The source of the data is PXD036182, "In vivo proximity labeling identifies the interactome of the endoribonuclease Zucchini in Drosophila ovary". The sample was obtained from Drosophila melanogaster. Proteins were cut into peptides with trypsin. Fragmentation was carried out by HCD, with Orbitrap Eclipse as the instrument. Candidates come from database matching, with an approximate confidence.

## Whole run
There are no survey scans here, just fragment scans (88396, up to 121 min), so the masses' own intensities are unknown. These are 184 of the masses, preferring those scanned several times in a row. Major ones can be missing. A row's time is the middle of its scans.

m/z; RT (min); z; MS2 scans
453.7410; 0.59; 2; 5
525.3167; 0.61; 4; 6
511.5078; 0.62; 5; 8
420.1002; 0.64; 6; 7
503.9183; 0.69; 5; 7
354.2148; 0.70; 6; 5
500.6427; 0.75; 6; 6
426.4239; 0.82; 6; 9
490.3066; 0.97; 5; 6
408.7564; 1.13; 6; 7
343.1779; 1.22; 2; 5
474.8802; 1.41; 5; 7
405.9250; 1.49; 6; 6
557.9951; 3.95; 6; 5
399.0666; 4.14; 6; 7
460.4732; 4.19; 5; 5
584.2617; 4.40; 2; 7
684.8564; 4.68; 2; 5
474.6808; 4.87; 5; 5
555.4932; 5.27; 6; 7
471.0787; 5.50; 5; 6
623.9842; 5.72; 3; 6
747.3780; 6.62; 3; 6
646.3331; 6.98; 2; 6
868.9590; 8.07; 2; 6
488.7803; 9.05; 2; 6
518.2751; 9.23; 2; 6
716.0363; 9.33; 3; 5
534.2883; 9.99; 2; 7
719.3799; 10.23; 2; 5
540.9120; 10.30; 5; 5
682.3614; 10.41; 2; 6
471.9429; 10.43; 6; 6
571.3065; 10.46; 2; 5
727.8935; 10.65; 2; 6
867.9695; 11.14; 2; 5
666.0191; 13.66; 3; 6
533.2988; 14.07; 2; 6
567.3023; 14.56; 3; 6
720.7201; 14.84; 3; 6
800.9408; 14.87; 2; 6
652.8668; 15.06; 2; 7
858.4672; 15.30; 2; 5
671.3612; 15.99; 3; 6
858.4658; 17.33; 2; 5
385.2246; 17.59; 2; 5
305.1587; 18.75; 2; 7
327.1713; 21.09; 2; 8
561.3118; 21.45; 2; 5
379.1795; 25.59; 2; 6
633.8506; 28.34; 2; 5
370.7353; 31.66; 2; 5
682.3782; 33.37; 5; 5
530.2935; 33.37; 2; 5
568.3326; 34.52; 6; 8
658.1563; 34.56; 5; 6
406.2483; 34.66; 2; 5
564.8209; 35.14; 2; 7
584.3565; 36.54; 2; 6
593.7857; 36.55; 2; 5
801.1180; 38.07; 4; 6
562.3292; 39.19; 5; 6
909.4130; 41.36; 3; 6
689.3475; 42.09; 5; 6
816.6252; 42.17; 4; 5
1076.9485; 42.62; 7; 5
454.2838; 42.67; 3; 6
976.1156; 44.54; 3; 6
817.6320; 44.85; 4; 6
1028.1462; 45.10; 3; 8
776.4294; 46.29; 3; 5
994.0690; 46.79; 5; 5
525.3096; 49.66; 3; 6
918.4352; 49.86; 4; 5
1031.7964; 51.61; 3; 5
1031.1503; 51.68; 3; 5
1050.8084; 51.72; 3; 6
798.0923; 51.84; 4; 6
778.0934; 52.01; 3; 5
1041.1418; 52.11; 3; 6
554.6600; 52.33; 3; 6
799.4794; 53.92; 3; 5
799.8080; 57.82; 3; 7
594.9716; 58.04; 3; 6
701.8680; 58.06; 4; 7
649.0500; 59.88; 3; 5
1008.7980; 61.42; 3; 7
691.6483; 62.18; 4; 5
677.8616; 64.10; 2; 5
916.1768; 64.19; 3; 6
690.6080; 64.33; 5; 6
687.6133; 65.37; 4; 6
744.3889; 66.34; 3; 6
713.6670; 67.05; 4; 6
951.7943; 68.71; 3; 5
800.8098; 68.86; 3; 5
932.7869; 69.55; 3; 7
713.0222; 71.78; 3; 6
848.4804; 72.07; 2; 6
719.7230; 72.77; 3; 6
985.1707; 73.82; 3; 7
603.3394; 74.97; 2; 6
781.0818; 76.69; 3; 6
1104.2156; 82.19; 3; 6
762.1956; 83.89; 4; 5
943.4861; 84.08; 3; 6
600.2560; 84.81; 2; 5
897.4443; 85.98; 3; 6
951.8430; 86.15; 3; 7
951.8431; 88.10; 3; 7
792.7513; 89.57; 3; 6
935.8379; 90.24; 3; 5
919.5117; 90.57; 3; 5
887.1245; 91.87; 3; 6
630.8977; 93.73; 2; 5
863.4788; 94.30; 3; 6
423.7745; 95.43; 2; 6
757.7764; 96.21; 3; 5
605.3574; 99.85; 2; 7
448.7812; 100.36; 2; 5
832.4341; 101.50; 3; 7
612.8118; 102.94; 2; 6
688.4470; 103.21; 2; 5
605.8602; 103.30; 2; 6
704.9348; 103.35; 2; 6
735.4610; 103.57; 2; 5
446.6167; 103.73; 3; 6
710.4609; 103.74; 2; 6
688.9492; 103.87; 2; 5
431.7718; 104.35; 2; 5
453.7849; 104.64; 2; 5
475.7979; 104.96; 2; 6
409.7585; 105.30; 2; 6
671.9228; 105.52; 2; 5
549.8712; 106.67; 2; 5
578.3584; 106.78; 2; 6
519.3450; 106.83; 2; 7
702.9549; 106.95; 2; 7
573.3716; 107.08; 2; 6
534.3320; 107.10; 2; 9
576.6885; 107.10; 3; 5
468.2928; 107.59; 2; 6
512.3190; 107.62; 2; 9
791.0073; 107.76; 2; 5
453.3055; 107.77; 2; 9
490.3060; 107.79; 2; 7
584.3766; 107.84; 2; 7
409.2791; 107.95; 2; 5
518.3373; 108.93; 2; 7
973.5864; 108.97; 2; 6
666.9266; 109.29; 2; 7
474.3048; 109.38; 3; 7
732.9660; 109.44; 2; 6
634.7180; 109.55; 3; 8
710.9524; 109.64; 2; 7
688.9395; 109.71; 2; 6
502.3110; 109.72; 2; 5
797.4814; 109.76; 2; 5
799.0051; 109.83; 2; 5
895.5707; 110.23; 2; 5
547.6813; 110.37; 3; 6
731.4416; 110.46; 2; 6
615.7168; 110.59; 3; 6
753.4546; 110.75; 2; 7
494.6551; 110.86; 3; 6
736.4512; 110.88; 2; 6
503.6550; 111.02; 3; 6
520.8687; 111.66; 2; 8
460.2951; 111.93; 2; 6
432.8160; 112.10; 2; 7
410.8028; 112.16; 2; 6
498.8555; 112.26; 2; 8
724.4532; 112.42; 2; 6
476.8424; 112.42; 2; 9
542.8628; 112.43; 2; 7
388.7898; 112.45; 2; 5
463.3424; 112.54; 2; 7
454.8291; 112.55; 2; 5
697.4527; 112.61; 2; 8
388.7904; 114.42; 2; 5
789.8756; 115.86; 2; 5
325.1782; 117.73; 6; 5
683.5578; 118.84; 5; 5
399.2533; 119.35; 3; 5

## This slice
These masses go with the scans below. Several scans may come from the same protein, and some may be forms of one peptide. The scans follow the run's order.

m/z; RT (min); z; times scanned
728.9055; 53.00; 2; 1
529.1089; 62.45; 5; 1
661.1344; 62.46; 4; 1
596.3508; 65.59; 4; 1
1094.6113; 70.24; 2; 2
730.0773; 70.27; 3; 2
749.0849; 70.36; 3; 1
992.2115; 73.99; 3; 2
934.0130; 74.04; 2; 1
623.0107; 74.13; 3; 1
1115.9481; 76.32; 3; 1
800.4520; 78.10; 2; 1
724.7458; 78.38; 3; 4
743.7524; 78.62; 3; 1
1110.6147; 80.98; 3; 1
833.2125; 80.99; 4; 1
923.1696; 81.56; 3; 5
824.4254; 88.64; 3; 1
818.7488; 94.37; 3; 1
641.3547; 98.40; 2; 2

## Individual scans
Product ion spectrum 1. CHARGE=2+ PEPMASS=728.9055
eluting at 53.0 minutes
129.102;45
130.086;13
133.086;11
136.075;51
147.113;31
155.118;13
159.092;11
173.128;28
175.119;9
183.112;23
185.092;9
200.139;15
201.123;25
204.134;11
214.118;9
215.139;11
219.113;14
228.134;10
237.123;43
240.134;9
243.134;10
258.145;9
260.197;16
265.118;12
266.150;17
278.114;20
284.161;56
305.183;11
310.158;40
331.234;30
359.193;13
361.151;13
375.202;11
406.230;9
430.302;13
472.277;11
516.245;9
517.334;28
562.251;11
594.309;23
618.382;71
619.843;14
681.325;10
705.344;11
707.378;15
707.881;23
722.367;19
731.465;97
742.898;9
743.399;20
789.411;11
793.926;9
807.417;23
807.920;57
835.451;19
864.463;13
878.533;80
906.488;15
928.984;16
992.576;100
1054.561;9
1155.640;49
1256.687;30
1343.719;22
First choice: LSTYNFLTSVAIK
Match confidence: 0.99
Not ruled out: none in contention
From: Multifunctional methyltransferase subunit TRM112-like protein (Trmt112, Q9VP65)
Peaks accounted for:
992.576,y9
731.465,y7
878.533,y8
618.382,y6
284.161,b3-H2O
136.075,Y immonium
1155.640,y10
129.102,y1-H2O
237.123,internal TY-CO
147.113,y1
331.234,y3
1256.687,y11
173.128,a2
517.334,y5
201.123,b2
183.112,b2-H2O
1343.719,y12
278.114,internal YN
260.197,y2
619.843,y11-H2O^2
130.086,y1-NH3
430.302,y4
359.193,internal TSVA
265.118,internal TY
375.202,internal NFL
562.251,b5-NH3
215.139,internal LT
258.145,internal SVA
240.134,internal SVA-H2O
Apparently also in the isolation window: SPKALNVRVTTMDAELEFAIQSTTTGK (4+), giving b2 185.092, y2 204.134, y3 305.183, y4 406.230, y6 594.309, y7 722.367, y8 835.451, y9 906.488

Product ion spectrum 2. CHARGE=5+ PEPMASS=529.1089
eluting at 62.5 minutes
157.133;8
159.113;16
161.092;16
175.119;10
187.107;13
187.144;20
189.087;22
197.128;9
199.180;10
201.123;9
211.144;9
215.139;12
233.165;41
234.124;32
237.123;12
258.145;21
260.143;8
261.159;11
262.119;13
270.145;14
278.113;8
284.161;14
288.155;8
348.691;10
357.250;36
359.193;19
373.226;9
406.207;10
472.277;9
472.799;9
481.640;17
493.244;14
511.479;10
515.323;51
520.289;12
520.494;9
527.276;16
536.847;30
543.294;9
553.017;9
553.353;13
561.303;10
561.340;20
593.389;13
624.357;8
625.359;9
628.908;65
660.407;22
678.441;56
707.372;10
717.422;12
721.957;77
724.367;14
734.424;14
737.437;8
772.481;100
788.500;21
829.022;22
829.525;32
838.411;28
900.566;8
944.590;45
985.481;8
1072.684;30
First choice: MKLSTYNFLTSVAIKGVKVGFPLK
Match confidence: 0.99
Not ruled out: none in contention
From: Multifunctional methyltransferase subunit TRM112-like protein (Trmt112, Q9VP65)
Peaks accounted for:
772.481,y15^2
721.957,y14^2
628.908,y12^2
678.441,y13^2
515.323,y15^3
944.590,y9
233.165,internal FL-CO
357.250,y3
829.525,y16^2 isotope
234.124,internal NF-CO
1072.684,y10
536.847,y10^2
838.411,b7
660.407,y6
189.087,internal ST
829.022,y16^2
258.145,internal SVA
788.500,y7
187.144,internal LT-CO
561.340,y5
359.193,internal TSVA
481.640,y14^3
161.092,internal ST-CO
159.113,internal SV-CO
724.367,b6
270.145,internal TSV-H2O
493.244,b8^2
593.389,y11^2
553.353,y16^3 isotope
187.107,internal SV
262.119,internal NF
215.139,internal LT
261.159,internal FL
561.303,b5
201.123,internal LS
373.226,b3
553.017,y16^3
211.144,internal PL
543.294,b5-H2O
197.128,internal LT-H2O
472.799,y9^2
985.481,b8
288.155,internal TSV
260.143,b2
278.113,internal YN

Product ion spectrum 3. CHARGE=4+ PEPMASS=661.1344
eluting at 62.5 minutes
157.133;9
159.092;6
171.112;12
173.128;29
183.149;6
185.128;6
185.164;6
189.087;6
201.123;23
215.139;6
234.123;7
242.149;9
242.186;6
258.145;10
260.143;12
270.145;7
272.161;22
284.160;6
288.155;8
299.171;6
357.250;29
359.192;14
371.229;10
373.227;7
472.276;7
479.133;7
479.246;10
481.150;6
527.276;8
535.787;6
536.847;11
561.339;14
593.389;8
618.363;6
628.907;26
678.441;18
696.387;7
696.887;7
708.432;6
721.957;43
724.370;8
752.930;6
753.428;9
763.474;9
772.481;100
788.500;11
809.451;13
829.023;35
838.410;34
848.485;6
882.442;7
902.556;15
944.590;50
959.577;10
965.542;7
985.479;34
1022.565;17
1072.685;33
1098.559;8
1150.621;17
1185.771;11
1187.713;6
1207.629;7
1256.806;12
The same neutral mass as scan 2, in a different charge state and at about the same time. The peaks in common include that scan's y10, y10^2, y11^2, y12^2, y13^2, y14^2, y15^2 and y16^2.
First choice: MKLSTYNFLTSVAIKGVKVGFPLK
Match confidence: 0.99
Not ruled out: none in contention
From: Multifunctional methyltransferase subunit TRM112-like protein (Trmt112, Q9VP65)
Peaks accounted for:
772.481,y15^2
944.590,y9
721.957,y14^2
829.023,y16^2
985.479,b8
838.410,b7
1072.685,y10
357.250,y3
173.128,internal LS-CO
628.907,y12^2
201.123,internal LS
678.441,y13^2
902.556,y17^2
561.339,y5
359.192,internal TSVA
1256.806,y12
260.143,b2
171.112,internal VA
536.847,y10^2
1185.771,y11
788.500,y7
371.229,internal SVAI
258.145,internal SVA
959.577,y18^2
157.133,internal AI-CO
763.474,y15-H2O^2
724.370,b6
288.155,internal TSV
593.389,y11^2
1098.559,b9
270.145,internal TSV-H2O
373.227,b3
215.139,internal LT
185.128,internal AI
242.186,y2-H2O
189.087,internal ST

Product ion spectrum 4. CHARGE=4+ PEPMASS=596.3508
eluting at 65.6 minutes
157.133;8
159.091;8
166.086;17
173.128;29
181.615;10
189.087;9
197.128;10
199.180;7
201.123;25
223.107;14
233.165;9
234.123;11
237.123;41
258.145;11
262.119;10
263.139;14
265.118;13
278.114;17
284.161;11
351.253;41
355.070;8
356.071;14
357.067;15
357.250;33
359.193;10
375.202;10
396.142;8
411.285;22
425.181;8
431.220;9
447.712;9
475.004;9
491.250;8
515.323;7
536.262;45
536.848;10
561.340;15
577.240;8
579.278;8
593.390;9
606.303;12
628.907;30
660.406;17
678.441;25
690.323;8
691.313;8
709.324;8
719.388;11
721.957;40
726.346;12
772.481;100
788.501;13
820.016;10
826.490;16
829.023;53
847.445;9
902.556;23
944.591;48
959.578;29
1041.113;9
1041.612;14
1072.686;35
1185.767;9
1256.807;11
Compared with scan 2, the neutral mass is about 259.13 Da lighter. The peaks in common include that scan's y10^2, y11^2, y12^2, y13^2, y14^2, y15^2, y15^3 and y16^2. Shifted by that mass: that scan's b7 to 579.278 (b5 here), b8 to 726.346 (b6 here).
First choice: LSTYNFLTSVAIKGVKVGFPLK
Match confidence: 0.99
Not ruled out: none in contention
From: Multifunctional methyltransferase subunit TRM112-like protein (Trmt112, Q9VP65)
Peaks accounted for:
772.481,y15^2
829.023,y16^2
944.591,y9
237.123,internal TY-CO
721.957,y14^2
1072.686,y10
357.250,y3
628.907,y12^2
959.578,y18^2
173.128,a2
678.441,y13^2
201.123,b2
902.556,y17^2
278.114,internal YN
660.406,y6
561.340,y5
1041.612,y19^2 isotope
265.118,internal TY
788.501,y7
726.346,b6
234.123,internal NF-CO
284.161,b3-H2O
1256.807,y12
258.145,internal SVA
536.848,y10^2
375.202,internal NFL
262.119,internal NF
820.016,y16-H2O^2
359.193,internal TSVA
1041.113,y19^2
189.087,internal ST
1185.767,y11
593.390,y11^2
709.324,b6-NH3
579.278,b5
425.181,internal YNF
515.323,y15^3

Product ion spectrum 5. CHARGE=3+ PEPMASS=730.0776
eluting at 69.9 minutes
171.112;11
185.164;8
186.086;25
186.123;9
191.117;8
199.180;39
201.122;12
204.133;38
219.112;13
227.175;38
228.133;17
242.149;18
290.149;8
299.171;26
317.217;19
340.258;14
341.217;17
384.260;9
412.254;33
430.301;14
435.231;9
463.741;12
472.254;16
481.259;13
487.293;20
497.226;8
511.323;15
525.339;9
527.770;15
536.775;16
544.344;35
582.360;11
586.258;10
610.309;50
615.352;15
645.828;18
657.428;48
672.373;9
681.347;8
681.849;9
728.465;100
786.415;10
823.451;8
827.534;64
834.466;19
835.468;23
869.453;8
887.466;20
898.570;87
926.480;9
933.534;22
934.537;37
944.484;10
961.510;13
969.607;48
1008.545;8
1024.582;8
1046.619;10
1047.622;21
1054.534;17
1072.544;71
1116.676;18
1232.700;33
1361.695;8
First choice: ILLM[+15.9949]QGGGTGQFAAVALNLIGK
Match confidence: 0.99
Not ruled out: none in contention
From: Phosphoserine aminotransferase (Psat, Q9VAN0)
Peaks accounted for:
728.465,y7
898.570,y9
1072.544,b11
827.534,y8
657.428,y6
969.607,y10
199.180,a2
227.175,b2
204.133,y2
544.344,y5
299.171,internal ALN
186.086,internal QG
887.466,b9
487.293,b4
317.217,y3
1116.676,y11
242.149,internal AAV
341.217,internal LNL
1054.534,b11-H2O
228.133,internal LN
615.352,b5
340.258,b3
430.301,y4
219.112,internal FA
171.112,internal AV
944.484,b10
786.415,b8
926.480,b10-H2O
186.123,y2-H2O
672.373,b6
290.149,internal FAA
869.453,b9-H2O
191.117,internal FA-CO
1361.695,b14
1008.545,b11-CH4SO
Apparently also in the isolation window: LIGQIVSSITASLR (2+), giving b4 412.254, b5 525.339, y8 834.466, y9 933.534, y10 1046.619

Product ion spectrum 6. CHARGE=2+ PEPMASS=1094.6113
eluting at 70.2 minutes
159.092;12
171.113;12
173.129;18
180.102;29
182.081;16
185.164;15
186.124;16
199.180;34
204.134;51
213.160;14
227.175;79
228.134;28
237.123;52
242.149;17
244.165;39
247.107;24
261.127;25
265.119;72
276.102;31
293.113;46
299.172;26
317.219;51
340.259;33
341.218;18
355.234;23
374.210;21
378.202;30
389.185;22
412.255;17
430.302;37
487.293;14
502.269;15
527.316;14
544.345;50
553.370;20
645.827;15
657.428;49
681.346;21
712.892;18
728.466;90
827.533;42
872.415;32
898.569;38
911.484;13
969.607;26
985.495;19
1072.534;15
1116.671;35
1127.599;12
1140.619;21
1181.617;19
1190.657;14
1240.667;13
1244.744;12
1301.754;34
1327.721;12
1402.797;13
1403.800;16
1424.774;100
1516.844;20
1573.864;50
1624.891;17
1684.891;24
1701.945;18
Same neutral mass as scan 5, at another charge and at about the same time. Shared peaks include that scan's y4, y5, y6, y7, y8, y9, y10 and y11.
First choice: ILLM[+15.9949]QGGGTGQFAAVALNLIGK
Match confidence: 0.99
Not ruled out: none in contention
From: Phosphoserine aminotransferase (Psat, Q9VAN0)
Peaks accounted for:
728.466,y7
227.175,b2
317.219,y3
204.134,y2
544.345,y5
1573.864,y17
657.428,y6
827.533,y8
898.569,y9
430.302,y4
1116.671,y11
1301.754,y13
199.180,a2
340.259,b3
276.102,internal M[+15.9949]Q
228.134,internal LN
299.172,internal ALN
969.607,y10
261.127,internal LM[+15.9949]
1684.891,y18-NH3
355.234,internal AVAL
389.185,internal LM[+15.9949]Q
374.210,internal LLM[+15.9949]
1516.844,y16
341.218,internal LNL
412.255,internal ALNL
242.149,internal AAV
1403.800,y14 isotope
186.124,y2-H2O
1072.534,b11
502.269,internal LLM[+15.9949]Q
527.316,y5-NH3
487.293,b4
1402.797,y14
1244.744,y12
171.113,internal AV

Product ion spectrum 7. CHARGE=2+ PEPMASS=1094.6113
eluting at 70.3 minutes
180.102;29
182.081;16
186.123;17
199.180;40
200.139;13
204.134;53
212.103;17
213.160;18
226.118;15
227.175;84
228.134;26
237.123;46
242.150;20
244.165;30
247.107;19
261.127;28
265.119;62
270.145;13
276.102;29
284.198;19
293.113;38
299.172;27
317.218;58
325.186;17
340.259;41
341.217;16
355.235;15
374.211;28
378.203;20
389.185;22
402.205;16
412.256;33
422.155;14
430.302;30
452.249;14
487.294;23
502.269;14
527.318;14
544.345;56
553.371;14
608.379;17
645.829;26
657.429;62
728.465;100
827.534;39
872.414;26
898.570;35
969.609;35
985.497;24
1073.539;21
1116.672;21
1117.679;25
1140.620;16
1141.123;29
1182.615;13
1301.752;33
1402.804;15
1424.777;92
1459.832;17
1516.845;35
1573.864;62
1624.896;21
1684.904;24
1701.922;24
Same precursor as scan 6 and at about the same time. Shared peaks include that scan's y8, y9, y10, y11, y13, y14, y16 and y17.
First choice: ILLM[+15.9949]QGGGTGQFAAVALNLIGK
Match confidence: 0.99
Not ruled out: none in contention
From: Phosphoserine aminotransferase (Psat, Q9VAN0)
Peaks accounted for:
728.465,y7
227.175,b2
657.429,y6
1573.864,y17
317.218,y3
544.345,y5
204.134,y2
340.259,b3
199.180,a2
827.534,y8
898.570,y9
969.609,y10
1516.845,y16
1301.752,y13
412.256,internal ALNL
430.302,y4
276.102,internal M[+15.9949]Q
374.211,internal LLM[+15.9949]
261.127,internal LM[+15.9949]
299.172,internal ALN
228.134,internal LN
1117.679,y11 isotope
1684.904,y18-NH3
1701.922,y18
487.294,b4
389.185,internal LM[+15.9949]Q
1116.672,y11
242.150,internal AAV
284.198,internal VAL
1459.832,y15
186.123,y2-H2O
608.379,b6-CH4SO
341.217,internal LNL
1402.804,y14
355.235,internal AVAL
527.318,y5-NH3
502.269,internal LLM[+15.9949]Q
200.139,internal LN-CO

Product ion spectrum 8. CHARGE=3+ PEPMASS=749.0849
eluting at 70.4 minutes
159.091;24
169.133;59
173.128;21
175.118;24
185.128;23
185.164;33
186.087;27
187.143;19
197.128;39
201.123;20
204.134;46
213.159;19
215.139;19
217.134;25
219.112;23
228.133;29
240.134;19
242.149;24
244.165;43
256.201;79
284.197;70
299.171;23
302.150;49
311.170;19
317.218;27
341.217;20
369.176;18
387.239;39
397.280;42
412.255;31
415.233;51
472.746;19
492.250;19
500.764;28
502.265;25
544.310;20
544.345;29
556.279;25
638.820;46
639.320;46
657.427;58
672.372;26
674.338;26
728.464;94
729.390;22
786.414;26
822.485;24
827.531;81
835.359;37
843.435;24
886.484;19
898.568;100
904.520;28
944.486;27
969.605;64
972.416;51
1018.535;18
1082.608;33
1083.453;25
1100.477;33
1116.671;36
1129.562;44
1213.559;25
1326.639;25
Compared with scan 5, this peptide measures about 57.02 Da heavier. Shared peaks include that scan's y3, y5, y6, y7, y8, y9, y10 and y11. Moved by the same mass: scan 5's b2 to 284.197, b3 to 397.280, b4 to 544.310, b5 to 672.372, b6 to 729.390.
First choice: [+57.0215]-ILLM[+15.9949]QGGGTGQFAAVALNLIGK
Match confidence: 0.70
Not ruled out: another sequence or form (confidence 0.30)
From: Phosphoserine aminotransferase (Psat, Q9VAN0), if the peptide is right
Peaks accounted for:
898.568,y9
728.464,y7
827.531,y8
256.201,a2
284.197,b2
969.605,y10
657.427,y6
204.134,y2
1129.562,b11
397.280,b3
1116.671,y11
412.255,internal ALNL
544.345,y5
228.133,internal LN
317.218,y3
186.087,internal QG
944.486,b9
786.414,b7
672.372,b5
502.265,internal LLM[+15.9949]Q
843.435,b8
242.149,internal AAV
185.128,internal AL
299.171,internal ALN
219.112,internal FA
729.390,b6
341.217,internal LNL
544.310,b4

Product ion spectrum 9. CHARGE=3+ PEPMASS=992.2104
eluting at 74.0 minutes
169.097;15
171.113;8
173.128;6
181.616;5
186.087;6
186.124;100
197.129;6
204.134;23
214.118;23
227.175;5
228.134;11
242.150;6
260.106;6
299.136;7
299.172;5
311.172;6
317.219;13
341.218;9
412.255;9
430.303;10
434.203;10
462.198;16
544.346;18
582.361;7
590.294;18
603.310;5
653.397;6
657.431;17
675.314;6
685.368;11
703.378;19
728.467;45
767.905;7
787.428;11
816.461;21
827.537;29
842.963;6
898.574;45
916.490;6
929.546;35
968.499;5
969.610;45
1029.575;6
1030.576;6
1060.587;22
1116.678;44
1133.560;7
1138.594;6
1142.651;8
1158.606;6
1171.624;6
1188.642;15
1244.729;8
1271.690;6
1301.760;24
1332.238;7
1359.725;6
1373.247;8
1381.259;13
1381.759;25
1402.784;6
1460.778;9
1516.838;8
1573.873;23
Relative to scan 5, the neutral mass is about 786.40 Da heavier. The peaks in common include scan 5's y4, y5, y6, y7, y8, y9, y10 and y11.
First choice: NVPSNYKILLMQGGGTGQFAAVALNLIGK
Match confidence: 0.99
Not ruled out: none in contention
From: Phosphoserine aminotransferase (Psat, Q9VAN0)
Peaks accounted for:
186.124,a2
728.467,y7
969.610,y10
898.574,y9
1116.678,y11
827.537,y8
1381.759,y27^2 isotope
1301.760,y13
204.134,y2
214.118,b2
1573.873,y17
703.378,internal PSNYKI
590.294,internal PSNYK
544.346,y5
657.431,y6
462.198,internal PSNY
317.219,y3
1381.259,y27^2
228.134,internal LN
434.203,internal TGQF
430.303,y4
412.255,internal ALNL
341.218,internal LNL
1142.651,b10
1516.838,y16
1244.729,y12
171.113,internal AV
299.136,internal PSN
260.106,internal MQ
197.129,internal VP
675.314,b6
1030.576,b9 isotope
916.490,b8
1029.575,b9
242.150,internal AAV
186.087,internal QG
311.172,b3
842.963,y18-NH3^2
299.172,internal ALN
227.175,internal IL

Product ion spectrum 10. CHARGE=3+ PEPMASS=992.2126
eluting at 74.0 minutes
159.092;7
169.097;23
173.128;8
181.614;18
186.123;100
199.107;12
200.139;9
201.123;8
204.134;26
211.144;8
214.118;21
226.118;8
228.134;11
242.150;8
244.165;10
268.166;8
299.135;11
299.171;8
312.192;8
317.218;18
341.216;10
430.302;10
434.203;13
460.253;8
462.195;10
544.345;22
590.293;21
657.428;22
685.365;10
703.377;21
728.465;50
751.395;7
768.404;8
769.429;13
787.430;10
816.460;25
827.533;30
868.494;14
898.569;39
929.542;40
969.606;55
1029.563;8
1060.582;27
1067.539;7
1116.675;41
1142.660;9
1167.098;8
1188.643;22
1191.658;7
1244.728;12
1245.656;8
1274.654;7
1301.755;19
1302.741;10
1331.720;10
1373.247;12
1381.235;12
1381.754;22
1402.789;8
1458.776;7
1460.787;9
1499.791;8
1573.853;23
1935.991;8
Same precursor as scan 9 and at about the same time. The peaks in common include scan 9's y7, y8, y9, y10, y11, y12, y13 and y17.
First choice: NVPSNYKILLMQGGGTGQFAAVALNLIGK
Match confidence: 0.99
Not ruled out: none in contention
From: Phosphoserine aminotransferase (Psat, Q9VAN0)
Peaks accounted for:
186.123,a2
969.606,y10
728.465,y7
1116.675,y11
898.569,y9
827.533,y8
204.134,y2
1573.853,y17
657.428,y6
544.345,y5
590.293,internal PSNYK
214.118,b2
703.377,internal PSNYKI
1301.755,y13
317.218,y3
434.203,internal TGQF
1244.728,y12
299.135,internal PSN
228.134,internal LN
430.302,y4
787.430,y17^2
341.216,internal LNL
462.195,internal PSNY
200.139,internal LN-CO
1142.660,b10
242.150,internal AAV
299.171,internal ALN
1029.563,b9
1458.776,b13

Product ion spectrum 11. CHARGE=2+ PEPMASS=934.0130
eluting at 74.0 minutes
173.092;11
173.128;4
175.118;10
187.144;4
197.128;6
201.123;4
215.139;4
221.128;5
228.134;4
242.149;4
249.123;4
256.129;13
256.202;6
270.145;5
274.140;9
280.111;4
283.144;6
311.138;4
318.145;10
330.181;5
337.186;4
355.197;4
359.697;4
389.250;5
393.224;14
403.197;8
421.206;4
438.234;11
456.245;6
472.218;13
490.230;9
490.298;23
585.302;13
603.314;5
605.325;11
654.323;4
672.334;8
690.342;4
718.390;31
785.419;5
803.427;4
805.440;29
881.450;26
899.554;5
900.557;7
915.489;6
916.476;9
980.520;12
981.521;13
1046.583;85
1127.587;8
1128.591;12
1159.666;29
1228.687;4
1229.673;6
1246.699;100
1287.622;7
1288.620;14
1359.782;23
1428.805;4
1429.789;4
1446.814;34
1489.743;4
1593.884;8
First choice: TATFSISILQSLDTTLR
Match confidence: 0.99
Not ruled out: none in contention
From: Eukaryotic initiation factor 4A-III (CG7483, Q9VHS8)
Peaks accounted for:
1246.699,y11
1046.583,y9
1446.814,y13
1159.666,y10
805.440,y7
490.298,y4
1359.782,y12
256.129,b3-H2O
173.092,b2
605.325,y5
175.118,y1
490.230,b5-H2O
916.476,y8-NH3
274.140,b3
403.197,b4-H2O
1593.884,y14
197.128,internal TL-H2O
915.489,y8-H2O
1229.673,y11-NH3
221.128,internal TF-CO
603.314,b6-H2O
389.250,y3
1228.687,y11-H2O
690.342,b7-H2O
173.128,internal SI-CO
215.139,internal TL
249.123,internal TF
201.123,internal SI
242.149,internal LQ
187.144,internal TL-CO
803.427,b8-H2O
421.206,b4
1429.789,y13-NH3
1428.805,y13-H2O

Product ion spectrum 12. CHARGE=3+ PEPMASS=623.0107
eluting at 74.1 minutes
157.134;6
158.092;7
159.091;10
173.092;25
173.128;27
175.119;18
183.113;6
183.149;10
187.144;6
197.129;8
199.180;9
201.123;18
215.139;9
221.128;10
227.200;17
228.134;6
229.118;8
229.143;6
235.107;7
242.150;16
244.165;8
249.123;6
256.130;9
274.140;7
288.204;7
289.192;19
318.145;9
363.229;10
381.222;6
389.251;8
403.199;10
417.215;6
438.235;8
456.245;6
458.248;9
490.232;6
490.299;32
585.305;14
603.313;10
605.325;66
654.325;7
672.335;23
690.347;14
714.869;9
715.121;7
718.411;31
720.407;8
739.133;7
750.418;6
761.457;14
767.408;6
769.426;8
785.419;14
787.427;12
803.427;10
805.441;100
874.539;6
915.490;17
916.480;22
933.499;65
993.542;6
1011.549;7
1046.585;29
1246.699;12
Same neutral mass as scan 11, in a different charge state and at about the same time. Shared peaks include scan 11's b3, y1, y3, y4, y5, y7, y9 and y11.
First choice: TATFSISILQSLDTTLR
Match confidence: 0.99
Not ruled out: none in contention
From: Eukaryotic initiation factor 4A-III (CG7483, Q9VHS8)
Peaks accounted for:
805.441,y7
605.325,y5
933.499,y8
490.299,y4
718.411,y6
1046.585,y9
173.128,internal SI-CO
173.092,b2
916.480,y8-NH3
201.123,internal SI
175.119,y1
915.490,y8-H2O
242.150,internal LQ
690.347,b7-H2O
1246.699,y11
787.427,y7-H2O
403.199,b4-H2O
803.427,b8-H2O
221.128,internal TF-CO
603.313,b6-H2O
256.130,b3-H2O
215.139,internal TL
458.248,y8-H2O^2
197.129,internal TL-H2O
229.118,internal LD
389.251,y3
158.092,y1-NH3
274.140,b3
288.204,y2
235.107,internal FS
490.232,b5-H2O
183.113,internal SI-H2O
187.144,internal TL-CO
249.123,internal TF

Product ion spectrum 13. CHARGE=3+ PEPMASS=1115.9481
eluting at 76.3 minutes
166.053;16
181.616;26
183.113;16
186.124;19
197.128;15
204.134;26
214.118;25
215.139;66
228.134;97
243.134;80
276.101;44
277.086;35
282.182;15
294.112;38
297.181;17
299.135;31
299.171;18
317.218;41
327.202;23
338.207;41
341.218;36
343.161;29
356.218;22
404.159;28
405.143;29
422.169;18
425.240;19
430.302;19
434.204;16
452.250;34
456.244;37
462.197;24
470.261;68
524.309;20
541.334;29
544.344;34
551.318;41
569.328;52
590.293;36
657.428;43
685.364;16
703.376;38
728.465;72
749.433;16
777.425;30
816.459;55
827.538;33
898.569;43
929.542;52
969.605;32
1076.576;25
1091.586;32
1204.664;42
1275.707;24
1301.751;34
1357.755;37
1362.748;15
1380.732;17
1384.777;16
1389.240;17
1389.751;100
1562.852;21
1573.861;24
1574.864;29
Compared with scan 5, this peptide measures about 1157.61 Da heavier. Shared peaks include that scan's y3, y4, y5, y6, y7, y8, y9 and y10. Shifted by that mass: scan 5's b2 to 1384.777 (b12 here).
First choice: ELLNVPSNYKILLM[+15.9949]QGGGTGQFAAVALNLIGK
Match confidence: 0.99
Not ruled out: none in contention
From: Phosphoserine aminotransferase (Psat, Q9VAN0)
Peaks accounted for:
228.134,internal LN
243.134,b2
728.465,y7
470.261,b4
215.139,a2
569.328,b5
276.101,internal M[+15.9949]Q
898.569,y9
657.428,y6
551.318,b5-H2O
338.207,b3-H2O
317.218,y3
703.376,internal PSNYKI
590.293,internal PSNYK
341.218,internal LLN
1301.751,y13
452.250,b4-H2O
544.344,y5
827.538,y8
969.605,y10
299.135,internal PSN
1574.864,y17 isotope
541.334,a5
204.134,y2
214.118,internal NV
462.197,internal PSNY
1573.861,y17
327.202,internal LNV
356.218,b3
1562.852,b30-H2O^2
430.302,y4
186.124,y2-H2O
299.171,internal ALN
1389.240,y27^2
1380.732,y27-NH3^2
434.204,internal TGQF
1384.777,b12
749.433,b13^2
197.128,internal VP

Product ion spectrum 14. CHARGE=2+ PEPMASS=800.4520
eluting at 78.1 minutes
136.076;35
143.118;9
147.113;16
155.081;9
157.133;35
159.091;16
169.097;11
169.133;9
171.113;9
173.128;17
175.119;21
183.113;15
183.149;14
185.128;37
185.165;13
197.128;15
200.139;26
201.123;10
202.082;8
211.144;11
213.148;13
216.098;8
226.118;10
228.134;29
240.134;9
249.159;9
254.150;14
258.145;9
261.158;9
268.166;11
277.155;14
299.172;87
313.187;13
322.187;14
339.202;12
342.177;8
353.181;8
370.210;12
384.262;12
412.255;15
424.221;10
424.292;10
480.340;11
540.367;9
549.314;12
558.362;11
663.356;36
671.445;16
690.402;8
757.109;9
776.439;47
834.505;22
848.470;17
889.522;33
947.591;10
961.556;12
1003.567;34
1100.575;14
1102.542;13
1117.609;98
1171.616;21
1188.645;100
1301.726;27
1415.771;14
First choice: AINLANNLLNNLFR
Match confidence: 0.99
Not ruled out: none in contention
From: Zinc finger protein on ecdysone puffs (Pep, P41073)
Peaks accounted for:
1188.645,y10
1117.609,y9
299.172,b3
776.439,y6
185.128,b2
663.356,y5
157.133,a2
1003.567,y8
889.522,y7
228.134,internal IN
1301.726,y11
200.139,internal IN-CO
175.119,y1
1171.616,y10-NH3
412.255,b4
1415.771,y12
1100.575,y9-NH3
322.187,y2
549.314,y4
384.262,a4
261.158,internal LF
342.177,internal NNL

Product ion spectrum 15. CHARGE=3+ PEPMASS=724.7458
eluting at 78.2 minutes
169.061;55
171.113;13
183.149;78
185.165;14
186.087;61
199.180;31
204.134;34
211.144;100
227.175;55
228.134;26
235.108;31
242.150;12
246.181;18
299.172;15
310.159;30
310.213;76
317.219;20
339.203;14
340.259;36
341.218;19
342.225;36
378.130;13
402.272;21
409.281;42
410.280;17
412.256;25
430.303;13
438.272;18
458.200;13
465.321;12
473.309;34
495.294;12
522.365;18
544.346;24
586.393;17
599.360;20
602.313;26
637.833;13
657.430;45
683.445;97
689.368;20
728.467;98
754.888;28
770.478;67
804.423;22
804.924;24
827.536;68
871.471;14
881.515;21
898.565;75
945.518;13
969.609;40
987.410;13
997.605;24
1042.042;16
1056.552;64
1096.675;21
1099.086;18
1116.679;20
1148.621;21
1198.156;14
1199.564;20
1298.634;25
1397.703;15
Against scan 6, the neutral mass is about 15.99 Da lighter. Recurring here: scan 6's y4, y5, y6, y7, y8, y9, y10 and y11. Moved by the same mass: scan 6's b11 to 1056.552.
First choice: ILLMQGGGTGQFAAVALNLIGK
Match confidence: 0.99
Not ruled out: none in contention
From: Phosphoserine aminotransferase (Psat, Q9VAN0)
Peaks accounted for:
728.467,y7
898.565,y9
827.536,y8
1056.552,b11
227.175,b2
657.430,y6
969.609,y10
340.259,b3
204.134,y2
199.180,a2
412.256,internal ALNL
544.346,y5
317.219,y3
599.360,b5
1116.679,y11
341.218,internal LNL
299.172,internal ALN
871.471,b9
430.303,y4
242.150,internal AAV

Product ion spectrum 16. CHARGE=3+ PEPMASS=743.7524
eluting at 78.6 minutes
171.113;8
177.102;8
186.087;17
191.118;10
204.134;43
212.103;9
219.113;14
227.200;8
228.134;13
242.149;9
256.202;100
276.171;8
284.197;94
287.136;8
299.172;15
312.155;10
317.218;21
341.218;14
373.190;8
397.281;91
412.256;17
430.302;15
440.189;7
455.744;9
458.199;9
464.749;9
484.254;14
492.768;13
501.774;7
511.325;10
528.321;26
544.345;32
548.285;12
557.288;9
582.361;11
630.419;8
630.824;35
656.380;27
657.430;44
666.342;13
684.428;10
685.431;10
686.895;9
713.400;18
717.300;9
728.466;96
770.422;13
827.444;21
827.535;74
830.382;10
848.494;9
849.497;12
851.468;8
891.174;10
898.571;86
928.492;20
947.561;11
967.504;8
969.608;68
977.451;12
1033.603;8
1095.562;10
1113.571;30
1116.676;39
Against scan 15, this peptide measures about 57.02 Da heavier. Shared peaks include that scan's y4, y5, y6, y7, y8, y9, y10 and y11. Moved by the same mass: that scan's b2 to 284.197, b3 to 397.281, b5 to 656.380, b9 to 928.492, b11 to 1113.571.
First choice: [+57.0215]-ILLMQGGGTGQFAAVALNLIGK
Match confidence: 0.85
Not ruled out: another sequence or form (confidence 0.15)
From: Phosphoserine aminotransferase (Psat, Q9VAN0)
Peaks accounted for:
256.202,a2
728.466,y7
284.197,b2
397.281,b3
898.571,y9
827.535,y8
969.608,y10
657.430,y6
204.134,y2
1116.676,y11
544.345,y5
1113.571,b11
656.380,b5
528.321,b4
317.218,y3
827.444,b8
928.492,b9
713.400,b6
412.256,internal ALNL
186.087,internal QG
299.172,internal ALN
430.302,y4
341.218,internal LNL
219.113,internal FA
228.134,internal LN
770.422,b7
1095.562,b11-H2O
191.118,internal FA-CO
242.149,internal AAV
967.504,b10-H2O
287.136,internal TGQ
851.468,y18^2
171.113,b1
373.190,internal LMQ

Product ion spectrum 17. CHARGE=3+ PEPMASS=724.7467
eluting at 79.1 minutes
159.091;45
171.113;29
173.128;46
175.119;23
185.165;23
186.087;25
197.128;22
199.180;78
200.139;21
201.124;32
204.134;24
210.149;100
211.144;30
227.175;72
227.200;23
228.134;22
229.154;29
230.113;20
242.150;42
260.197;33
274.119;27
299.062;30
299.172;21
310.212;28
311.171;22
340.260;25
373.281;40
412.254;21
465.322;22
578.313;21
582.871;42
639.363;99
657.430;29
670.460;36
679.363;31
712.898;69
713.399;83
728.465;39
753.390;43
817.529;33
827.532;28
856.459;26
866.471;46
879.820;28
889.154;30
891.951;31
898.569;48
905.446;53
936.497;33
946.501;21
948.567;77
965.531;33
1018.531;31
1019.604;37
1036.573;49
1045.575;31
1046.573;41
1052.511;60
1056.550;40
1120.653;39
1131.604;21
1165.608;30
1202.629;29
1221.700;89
The same precursor as scan 15. The peaks in common include scan 15's b2, b3, b11, y2, y6, y7, y8 and y9.
First choice: ILLMQGGGTGQFAAVALNLIGK
Match confidence: 0.90
Not ruled out: none in contention
From: Phosphoserine aminotransferase (Psat, Q9VAN0)
Peaks accounted for:
713.399,b7
199.180,a2
227.175,b2
898.569,y9
753.390,b8-NH3
242.150,internal AAV
1056.550,b11
728.465,y7
657.430,y6
827.532,y8
340.260,b3
204.134,y2
412.254,internal ALNL
299.172,internal ALN

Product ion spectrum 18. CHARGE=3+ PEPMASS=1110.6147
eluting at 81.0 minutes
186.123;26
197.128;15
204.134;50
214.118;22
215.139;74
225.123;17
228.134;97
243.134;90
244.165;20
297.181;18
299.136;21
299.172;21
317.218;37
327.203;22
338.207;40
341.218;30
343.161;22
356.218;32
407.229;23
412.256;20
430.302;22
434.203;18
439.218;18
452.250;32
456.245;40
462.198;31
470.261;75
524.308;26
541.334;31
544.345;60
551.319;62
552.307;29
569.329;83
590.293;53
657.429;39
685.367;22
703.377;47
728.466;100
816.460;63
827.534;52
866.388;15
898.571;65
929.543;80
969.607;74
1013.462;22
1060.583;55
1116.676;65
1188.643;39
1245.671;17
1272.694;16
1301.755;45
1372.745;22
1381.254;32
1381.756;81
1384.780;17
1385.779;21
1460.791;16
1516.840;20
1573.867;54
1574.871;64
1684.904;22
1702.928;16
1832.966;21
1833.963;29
Against scan 13, the neutral mass is about 16.00 Da lighter. Shared peaks include that scan's y5, y6, y7, y8, y9, y10, y13 and y17. Moved by the same mass, divided by the ion's charge: scan 13's y27^2 to 1381.254.
First choice: ELLNVPSNYKILLMQGGGTGQFAAVALNLIGK
Match confidence: 0.99
Not ruled out: none in contention
From: Phosphoserine aminotransferase (Psat, Q9VAN0)
Peaks accounted for:
728.466,y7
228.134,internal LN
243.134,b2
569.329,b5
1381.756,y27^2 isotope
470.261,b4
215.139,a2
969.607,y10
898.571,y9
1116.676,y11
1574.871,y17 isotope
551.319,b5-H2O
544.345,y5
1573.867,y17
590.293,internal PSNYK
827.534,y8
204.134,y2
703.377,internal PSNYKI
1301.755,y13
338.207,b3-H2O
657.429,y6
317.218,y3
452.250,b4-H2O
356.218,b3
1381.254,y27^2
462.198,internal PSNY
541.334,a5
341.218,internal LLN
1833.963,y19 isotope
552.307,b5-NH3
186.123,y2-H2O
1372.745,y27-NH3^2
327.203,internal LNV
430.302,y4
214.118,internal NV
1684.904,y18-NH3
299.136,internal PSN
1385.779,y14-NH3
299.172,internal ALN
1832.966,y19
1516.840,y16
412.256,internal ALNL
434.203,internal TGQF
1384.780,b12
225.123,b2-H2O
197.128,internal VP

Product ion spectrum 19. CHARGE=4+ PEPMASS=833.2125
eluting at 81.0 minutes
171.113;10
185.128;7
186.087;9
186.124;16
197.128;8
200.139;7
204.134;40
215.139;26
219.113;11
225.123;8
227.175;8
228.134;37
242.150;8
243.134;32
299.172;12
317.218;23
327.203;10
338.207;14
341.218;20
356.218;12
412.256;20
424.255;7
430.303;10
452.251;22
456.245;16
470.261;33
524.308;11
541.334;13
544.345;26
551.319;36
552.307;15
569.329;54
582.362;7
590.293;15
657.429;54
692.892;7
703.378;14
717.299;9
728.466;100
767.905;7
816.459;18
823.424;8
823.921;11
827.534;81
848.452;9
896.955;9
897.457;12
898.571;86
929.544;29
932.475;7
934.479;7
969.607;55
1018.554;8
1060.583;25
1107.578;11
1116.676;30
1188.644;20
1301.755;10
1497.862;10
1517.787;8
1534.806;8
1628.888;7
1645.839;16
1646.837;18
Same neutral mass as scan 18, at another charge and at about the same time. Shared peaks include scan 18's y5, y6, y7, y8, y9, y10, y11 and y13.
First choice: ELLNVPSNYKILLMQGGGTGQFAAVALNLIGK
Match confidence: 0.99
Not ruled out: none in contention
From: Phosphoserine aminotransferase (Psat, Q9VAN0)
Peaks accounted for:
728.466,y7
898.571,y9
827.534,y8
969.607,y10
569.329,b5
657.429,y6
204.134,y2
228.134,internal LN
551.319,b5-H2O
470.261,b4
243.134,b2
1116.676,y11
215.139,a2
544.345,y5
317.218,y3
452.251,b4-H2O
341.218,internal LLN
412.256,internal ALNL
186.124,y2-H2O
552.307,b5-NH3
590.293,internal PSNYK
338.207,b3-H2O
703.378,internal PSNYKI
541.334,a5
299.172,internal ALN
356.218,b3
219.113,internal FA
1107.578,b21^2
327.203,internal LNV
1301.755,y13
430.303,y4
171.113,internal AV
1497.862,b13
186.087,internal QG
225.123,b2-H2O
197.128,internal VP
242.150,internal AAV
227.175,internal LL
200.139,internal LN-CO
692.892,b12^2
185.128,internal AL
424.255,internal LNVP

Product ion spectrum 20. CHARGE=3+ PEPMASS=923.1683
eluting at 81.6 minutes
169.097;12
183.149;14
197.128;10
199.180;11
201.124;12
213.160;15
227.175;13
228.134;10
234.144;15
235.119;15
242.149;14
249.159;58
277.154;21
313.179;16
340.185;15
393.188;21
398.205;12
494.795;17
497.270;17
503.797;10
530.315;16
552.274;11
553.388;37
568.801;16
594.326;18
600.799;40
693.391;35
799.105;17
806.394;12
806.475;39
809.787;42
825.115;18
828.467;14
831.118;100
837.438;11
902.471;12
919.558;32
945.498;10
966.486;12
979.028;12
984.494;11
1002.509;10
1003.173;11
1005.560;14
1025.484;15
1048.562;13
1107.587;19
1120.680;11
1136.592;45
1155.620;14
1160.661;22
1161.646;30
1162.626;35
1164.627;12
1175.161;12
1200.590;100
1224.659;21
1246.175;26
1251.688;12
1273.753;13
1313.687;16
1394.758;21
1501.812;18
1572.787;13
First choice: YLPPATQVVLISATLPHEILEM[+15.9949]TSK
Match confidence: 0.90
Not ruled out: none in contention
From: Eukaryotic initiation factor 4A-III (CG7483, Q9VHS8)
Peaks accounted for:
831.118,y23^3
1200.590,y10
249.159,a2
1136.592,y10-CH4SO
600.799,y10^2
1246.175,y23^2
277.154,b2
594.326,internal PPATQV
497.270,internal PATQV
568.801,y10-CH4SO^2
1313.687,y11
234.144,y2
1572.787,y14
966.486,y8
398.205,internal PATQ
552.274,y9^2
837.438,y7

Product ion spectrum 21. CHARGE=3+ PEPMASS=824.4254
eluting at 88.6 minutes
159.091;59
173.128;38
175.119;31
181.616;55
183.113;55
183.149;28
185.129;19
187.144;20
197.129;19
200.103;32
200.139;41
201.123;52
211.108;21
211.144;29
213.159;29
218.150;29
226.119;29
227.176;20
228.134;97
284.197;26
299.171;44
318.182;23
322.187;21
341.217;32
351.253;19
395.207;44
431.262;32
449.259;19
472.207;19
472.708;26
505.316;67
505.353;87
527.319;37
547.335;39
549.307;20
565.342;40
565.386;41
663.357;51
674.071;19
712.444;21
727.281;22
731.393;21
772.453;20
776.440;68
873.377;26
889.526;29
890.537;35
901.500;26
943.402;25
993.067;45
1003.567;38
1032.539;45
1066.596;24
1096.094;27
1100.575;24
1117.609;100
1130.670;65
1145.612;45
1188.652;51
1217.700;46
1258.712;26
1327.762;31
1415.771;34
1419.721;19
Against scan 14, this peptide measures about 871.36 Da heavier. Shared peaks include that scan's y4, y5, y6, y7, y8, y9, y10 and y12.
First choice: QGGGQMNAQAINLANNLLNNLFR
Match confidence: 0.99
Not ruled out: none in contention
From: Zinc finger protein on ecdysone puffs (Pep, P41073)
Peaks accounted for:
1117.609,y9
776.440,y6
663.357,y5
1188.652,y10
299.171,internal AIN
1003.567,y8
1415.771,y12
341.217,internal INL
175.119,y1
889.526,y7
943.402,b10
1100.575,y9-NH3
727.281,b8-NH3
322.187,y2
549.307,y4

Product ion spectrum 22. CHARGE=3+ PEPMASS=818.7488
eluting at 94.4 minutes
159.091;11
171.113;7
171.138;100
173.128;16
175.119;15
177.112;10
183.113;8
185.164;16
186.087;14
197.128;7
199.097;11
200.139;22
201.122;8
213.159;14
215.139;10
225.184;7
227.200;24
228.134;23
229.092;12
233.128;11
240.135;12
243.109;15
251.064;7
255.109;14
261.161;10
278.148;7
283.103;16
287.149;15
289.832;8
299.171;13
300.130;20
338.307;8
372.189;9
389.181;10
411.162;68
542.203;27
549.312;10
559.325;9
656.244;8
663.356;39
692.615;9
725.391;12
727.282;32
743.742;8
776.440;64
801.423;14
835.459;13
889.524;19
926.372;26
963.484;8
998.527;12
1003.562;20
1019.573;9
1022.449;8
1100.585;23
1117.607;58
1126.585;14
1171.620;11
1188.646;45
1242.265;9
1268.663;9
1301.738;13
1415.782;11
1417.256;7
Compared with scan 21, this peptide measures about 17.03 Da lighter. Shared peaks include scan 21's y4, y5, y6, y7, y8, y9, y10 and y12. Shifted by that mass: that scan's b10 to 926.372.
First choice: [-17.0265]-QGGGQMNAQAINLANNLLNNLFR
Match confidence: 0.99
Not ruled out: none in contention
From: Zinc finger protein on ecdysone puffs (Pep, P41073)
Peaks accounted for:
411.162,b5
776.440,y6
1117.607,y9
1188.646,y10
663.356,y5
727.282,b8
542.203,b6
926.372,b10
228.134,internal IN
1100.585,y9-NH3
200.139,internal IN-CO
1003.562,y8
300.130,internal ANN
889.524,y7
283.103,b4
243.109,internal GGQ
175.119,y1
186.087,internal GQ
255.109,a4
1301.738,y11
299.171,internal AIN
229.092,internal NN
1415.782,y12
1171.620,y10-NH3
549.312,y4
261.161,internal LF
656.244,b7

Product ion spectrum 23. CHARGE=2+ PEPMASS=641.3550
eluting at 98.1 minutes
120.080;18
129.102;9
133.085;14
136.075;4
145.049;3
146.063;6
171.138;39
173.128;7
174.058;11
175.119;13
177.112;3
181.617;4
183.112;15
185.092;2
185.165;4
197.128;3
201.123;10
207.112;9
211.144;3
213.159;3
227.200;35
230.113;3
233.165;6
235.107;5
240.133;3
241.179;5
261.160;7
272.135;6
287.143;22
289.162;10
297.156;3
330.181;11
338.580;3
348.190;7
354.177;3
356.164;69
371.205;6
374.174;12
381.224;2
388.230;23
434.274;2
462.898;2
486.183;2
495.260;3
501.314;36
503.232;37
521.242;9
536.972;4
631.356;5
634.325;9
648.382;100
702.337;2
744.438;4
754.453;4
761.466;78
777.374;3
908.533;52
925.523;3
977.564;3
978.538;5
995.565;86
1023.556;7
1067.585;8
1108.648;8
First choice: [+42.0106]-MISFLFIVNR
Match confidence: 0.99
Not ruled out: none in contention
From: Guanylate kinase (oya, Q9VTB3)
Peaks accounted for:
648.382,y5
995.565,y8
761.466,y6
356.164,b3-H2O
908.533,y7
503.232,b4-H2O
501.314,y4
388.230,y3
287.143,b2
120.080,F immonium
183.112,internal IS-H2O
175.119,y1
374.174,b3
330.181,internal ISF-H2O
174.058,b1
289.162,y2
201.123,internal IS
207.112,internal SF-CO
521.242,b4
634.325,b5
1108.648,y9
261.160,internal FL
173.128,internal IS-CO
348.190,internal ISF
272.135,y2-NH3
233.165,internal FL-CO
371.205,y3-NH3
146.063,a1
235.107,internal SF
978.538,y8-NH3
631.356,y5-NH3
185.165,internal IV-CO
744.438,y6-NH3
213.159,internal IV
977.564,y8-H2O
495.260,internal SFLF

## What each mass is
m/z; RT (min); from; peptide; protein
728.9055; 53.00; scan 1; LSTYNFLTSVAIK; Trmt112
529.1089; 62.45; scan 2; MKLSTYNFLTSVAIKGVKVGFPLK; Trmt112
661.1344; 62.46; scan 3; MKLSTYNFLTSVAIKGVKVGFPLK; Trmt112
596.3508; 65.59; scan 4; LSTYNFLTSVAIKGVKVGFPLK; Trmt112
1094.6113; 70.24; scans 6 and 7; ILLM[+15.9949]QGGGTGQFAAVALNLIGK; Psat
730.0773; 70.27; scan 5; ILLM[+15.9949]QGGGTGQFAAVALNLIGK; Psat
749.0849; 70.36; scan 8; [+57.0215]-ILLM[+15.9949]QGGGTGQFAAVALNLIGK (uncertain); Psat, if the peptide is right
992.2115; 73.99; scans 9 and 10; NVPSNYKILLMQGGGTGQFAAVALNLIGK; Psat
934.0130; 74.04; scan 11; TATFSISILQSLDTTLR; CG7483
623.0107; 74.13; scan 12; TATFSISILQSLDTTLR; CG7483
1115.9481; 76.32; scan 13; ELLNVPSNYKILLM[+15.9949]QGGGTGQFAAVALNLIGK; Psat
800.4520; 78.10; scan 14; AINLANNLLNNLFR; Pep
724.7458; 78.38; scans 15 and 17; ILLMQGGGTGQFAAVALNLIGK; Psat
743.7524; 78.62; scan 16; [+57.0215]-ILLMQGGGTGQFAAVALNLIGK; Psat
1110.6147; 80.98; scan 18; ELLNVPSNYKILLMQGGGTGQFAAVALNLIGK; Psat
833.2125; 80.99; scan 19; ELLNVPSNYKILLMQGGGTGQFAAVALNLIGK; Psat
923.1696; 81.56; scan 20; YLPPATQVVLISATLPHEILEM[+15.9949]TSK; CG7483
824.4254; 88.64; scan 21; QGGGQMNAQAINLANNLLNNLFR; Pep
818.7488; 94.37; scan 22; [-17.0265]-QGGGQMNAQAINLANNLLNNLFR; Pep
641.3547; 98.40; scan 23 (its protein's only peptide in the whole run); [+42.0106]-MISFLFIVNR; oya (rests on one peptide)

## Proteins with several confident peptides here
- Scans 1, 2, 3 and 4: 3 peptides of Multifunctional methyltransferase subunit TRM112-like protein (Trmt112, Q9VP65). These scans cover residues 1-24 of its 124 residues.
- Scans 5, 6, 7, 9, 10, 13, 15, 16, 17, 18 and 19: 3 peptides of Phosphoserine aminotransferase (Psat, Q9VAN0). These scans cover residues 57-88 of its 364 residues. Scan 8 may belong here too.
- Scans 11, 12 and 20: 2 peptides of Eukaryotic initiation factor 4A-III (CG7483, Q9VHS8). These scans cover residues 77-93 and 195-219 of its 399 residues.
- Scans 14, 21 and 22: 2 peptides of Zinc finger protein on ecdysone puffs (Pep, P41073). These scans cover residues 76-98 of its 716 residues.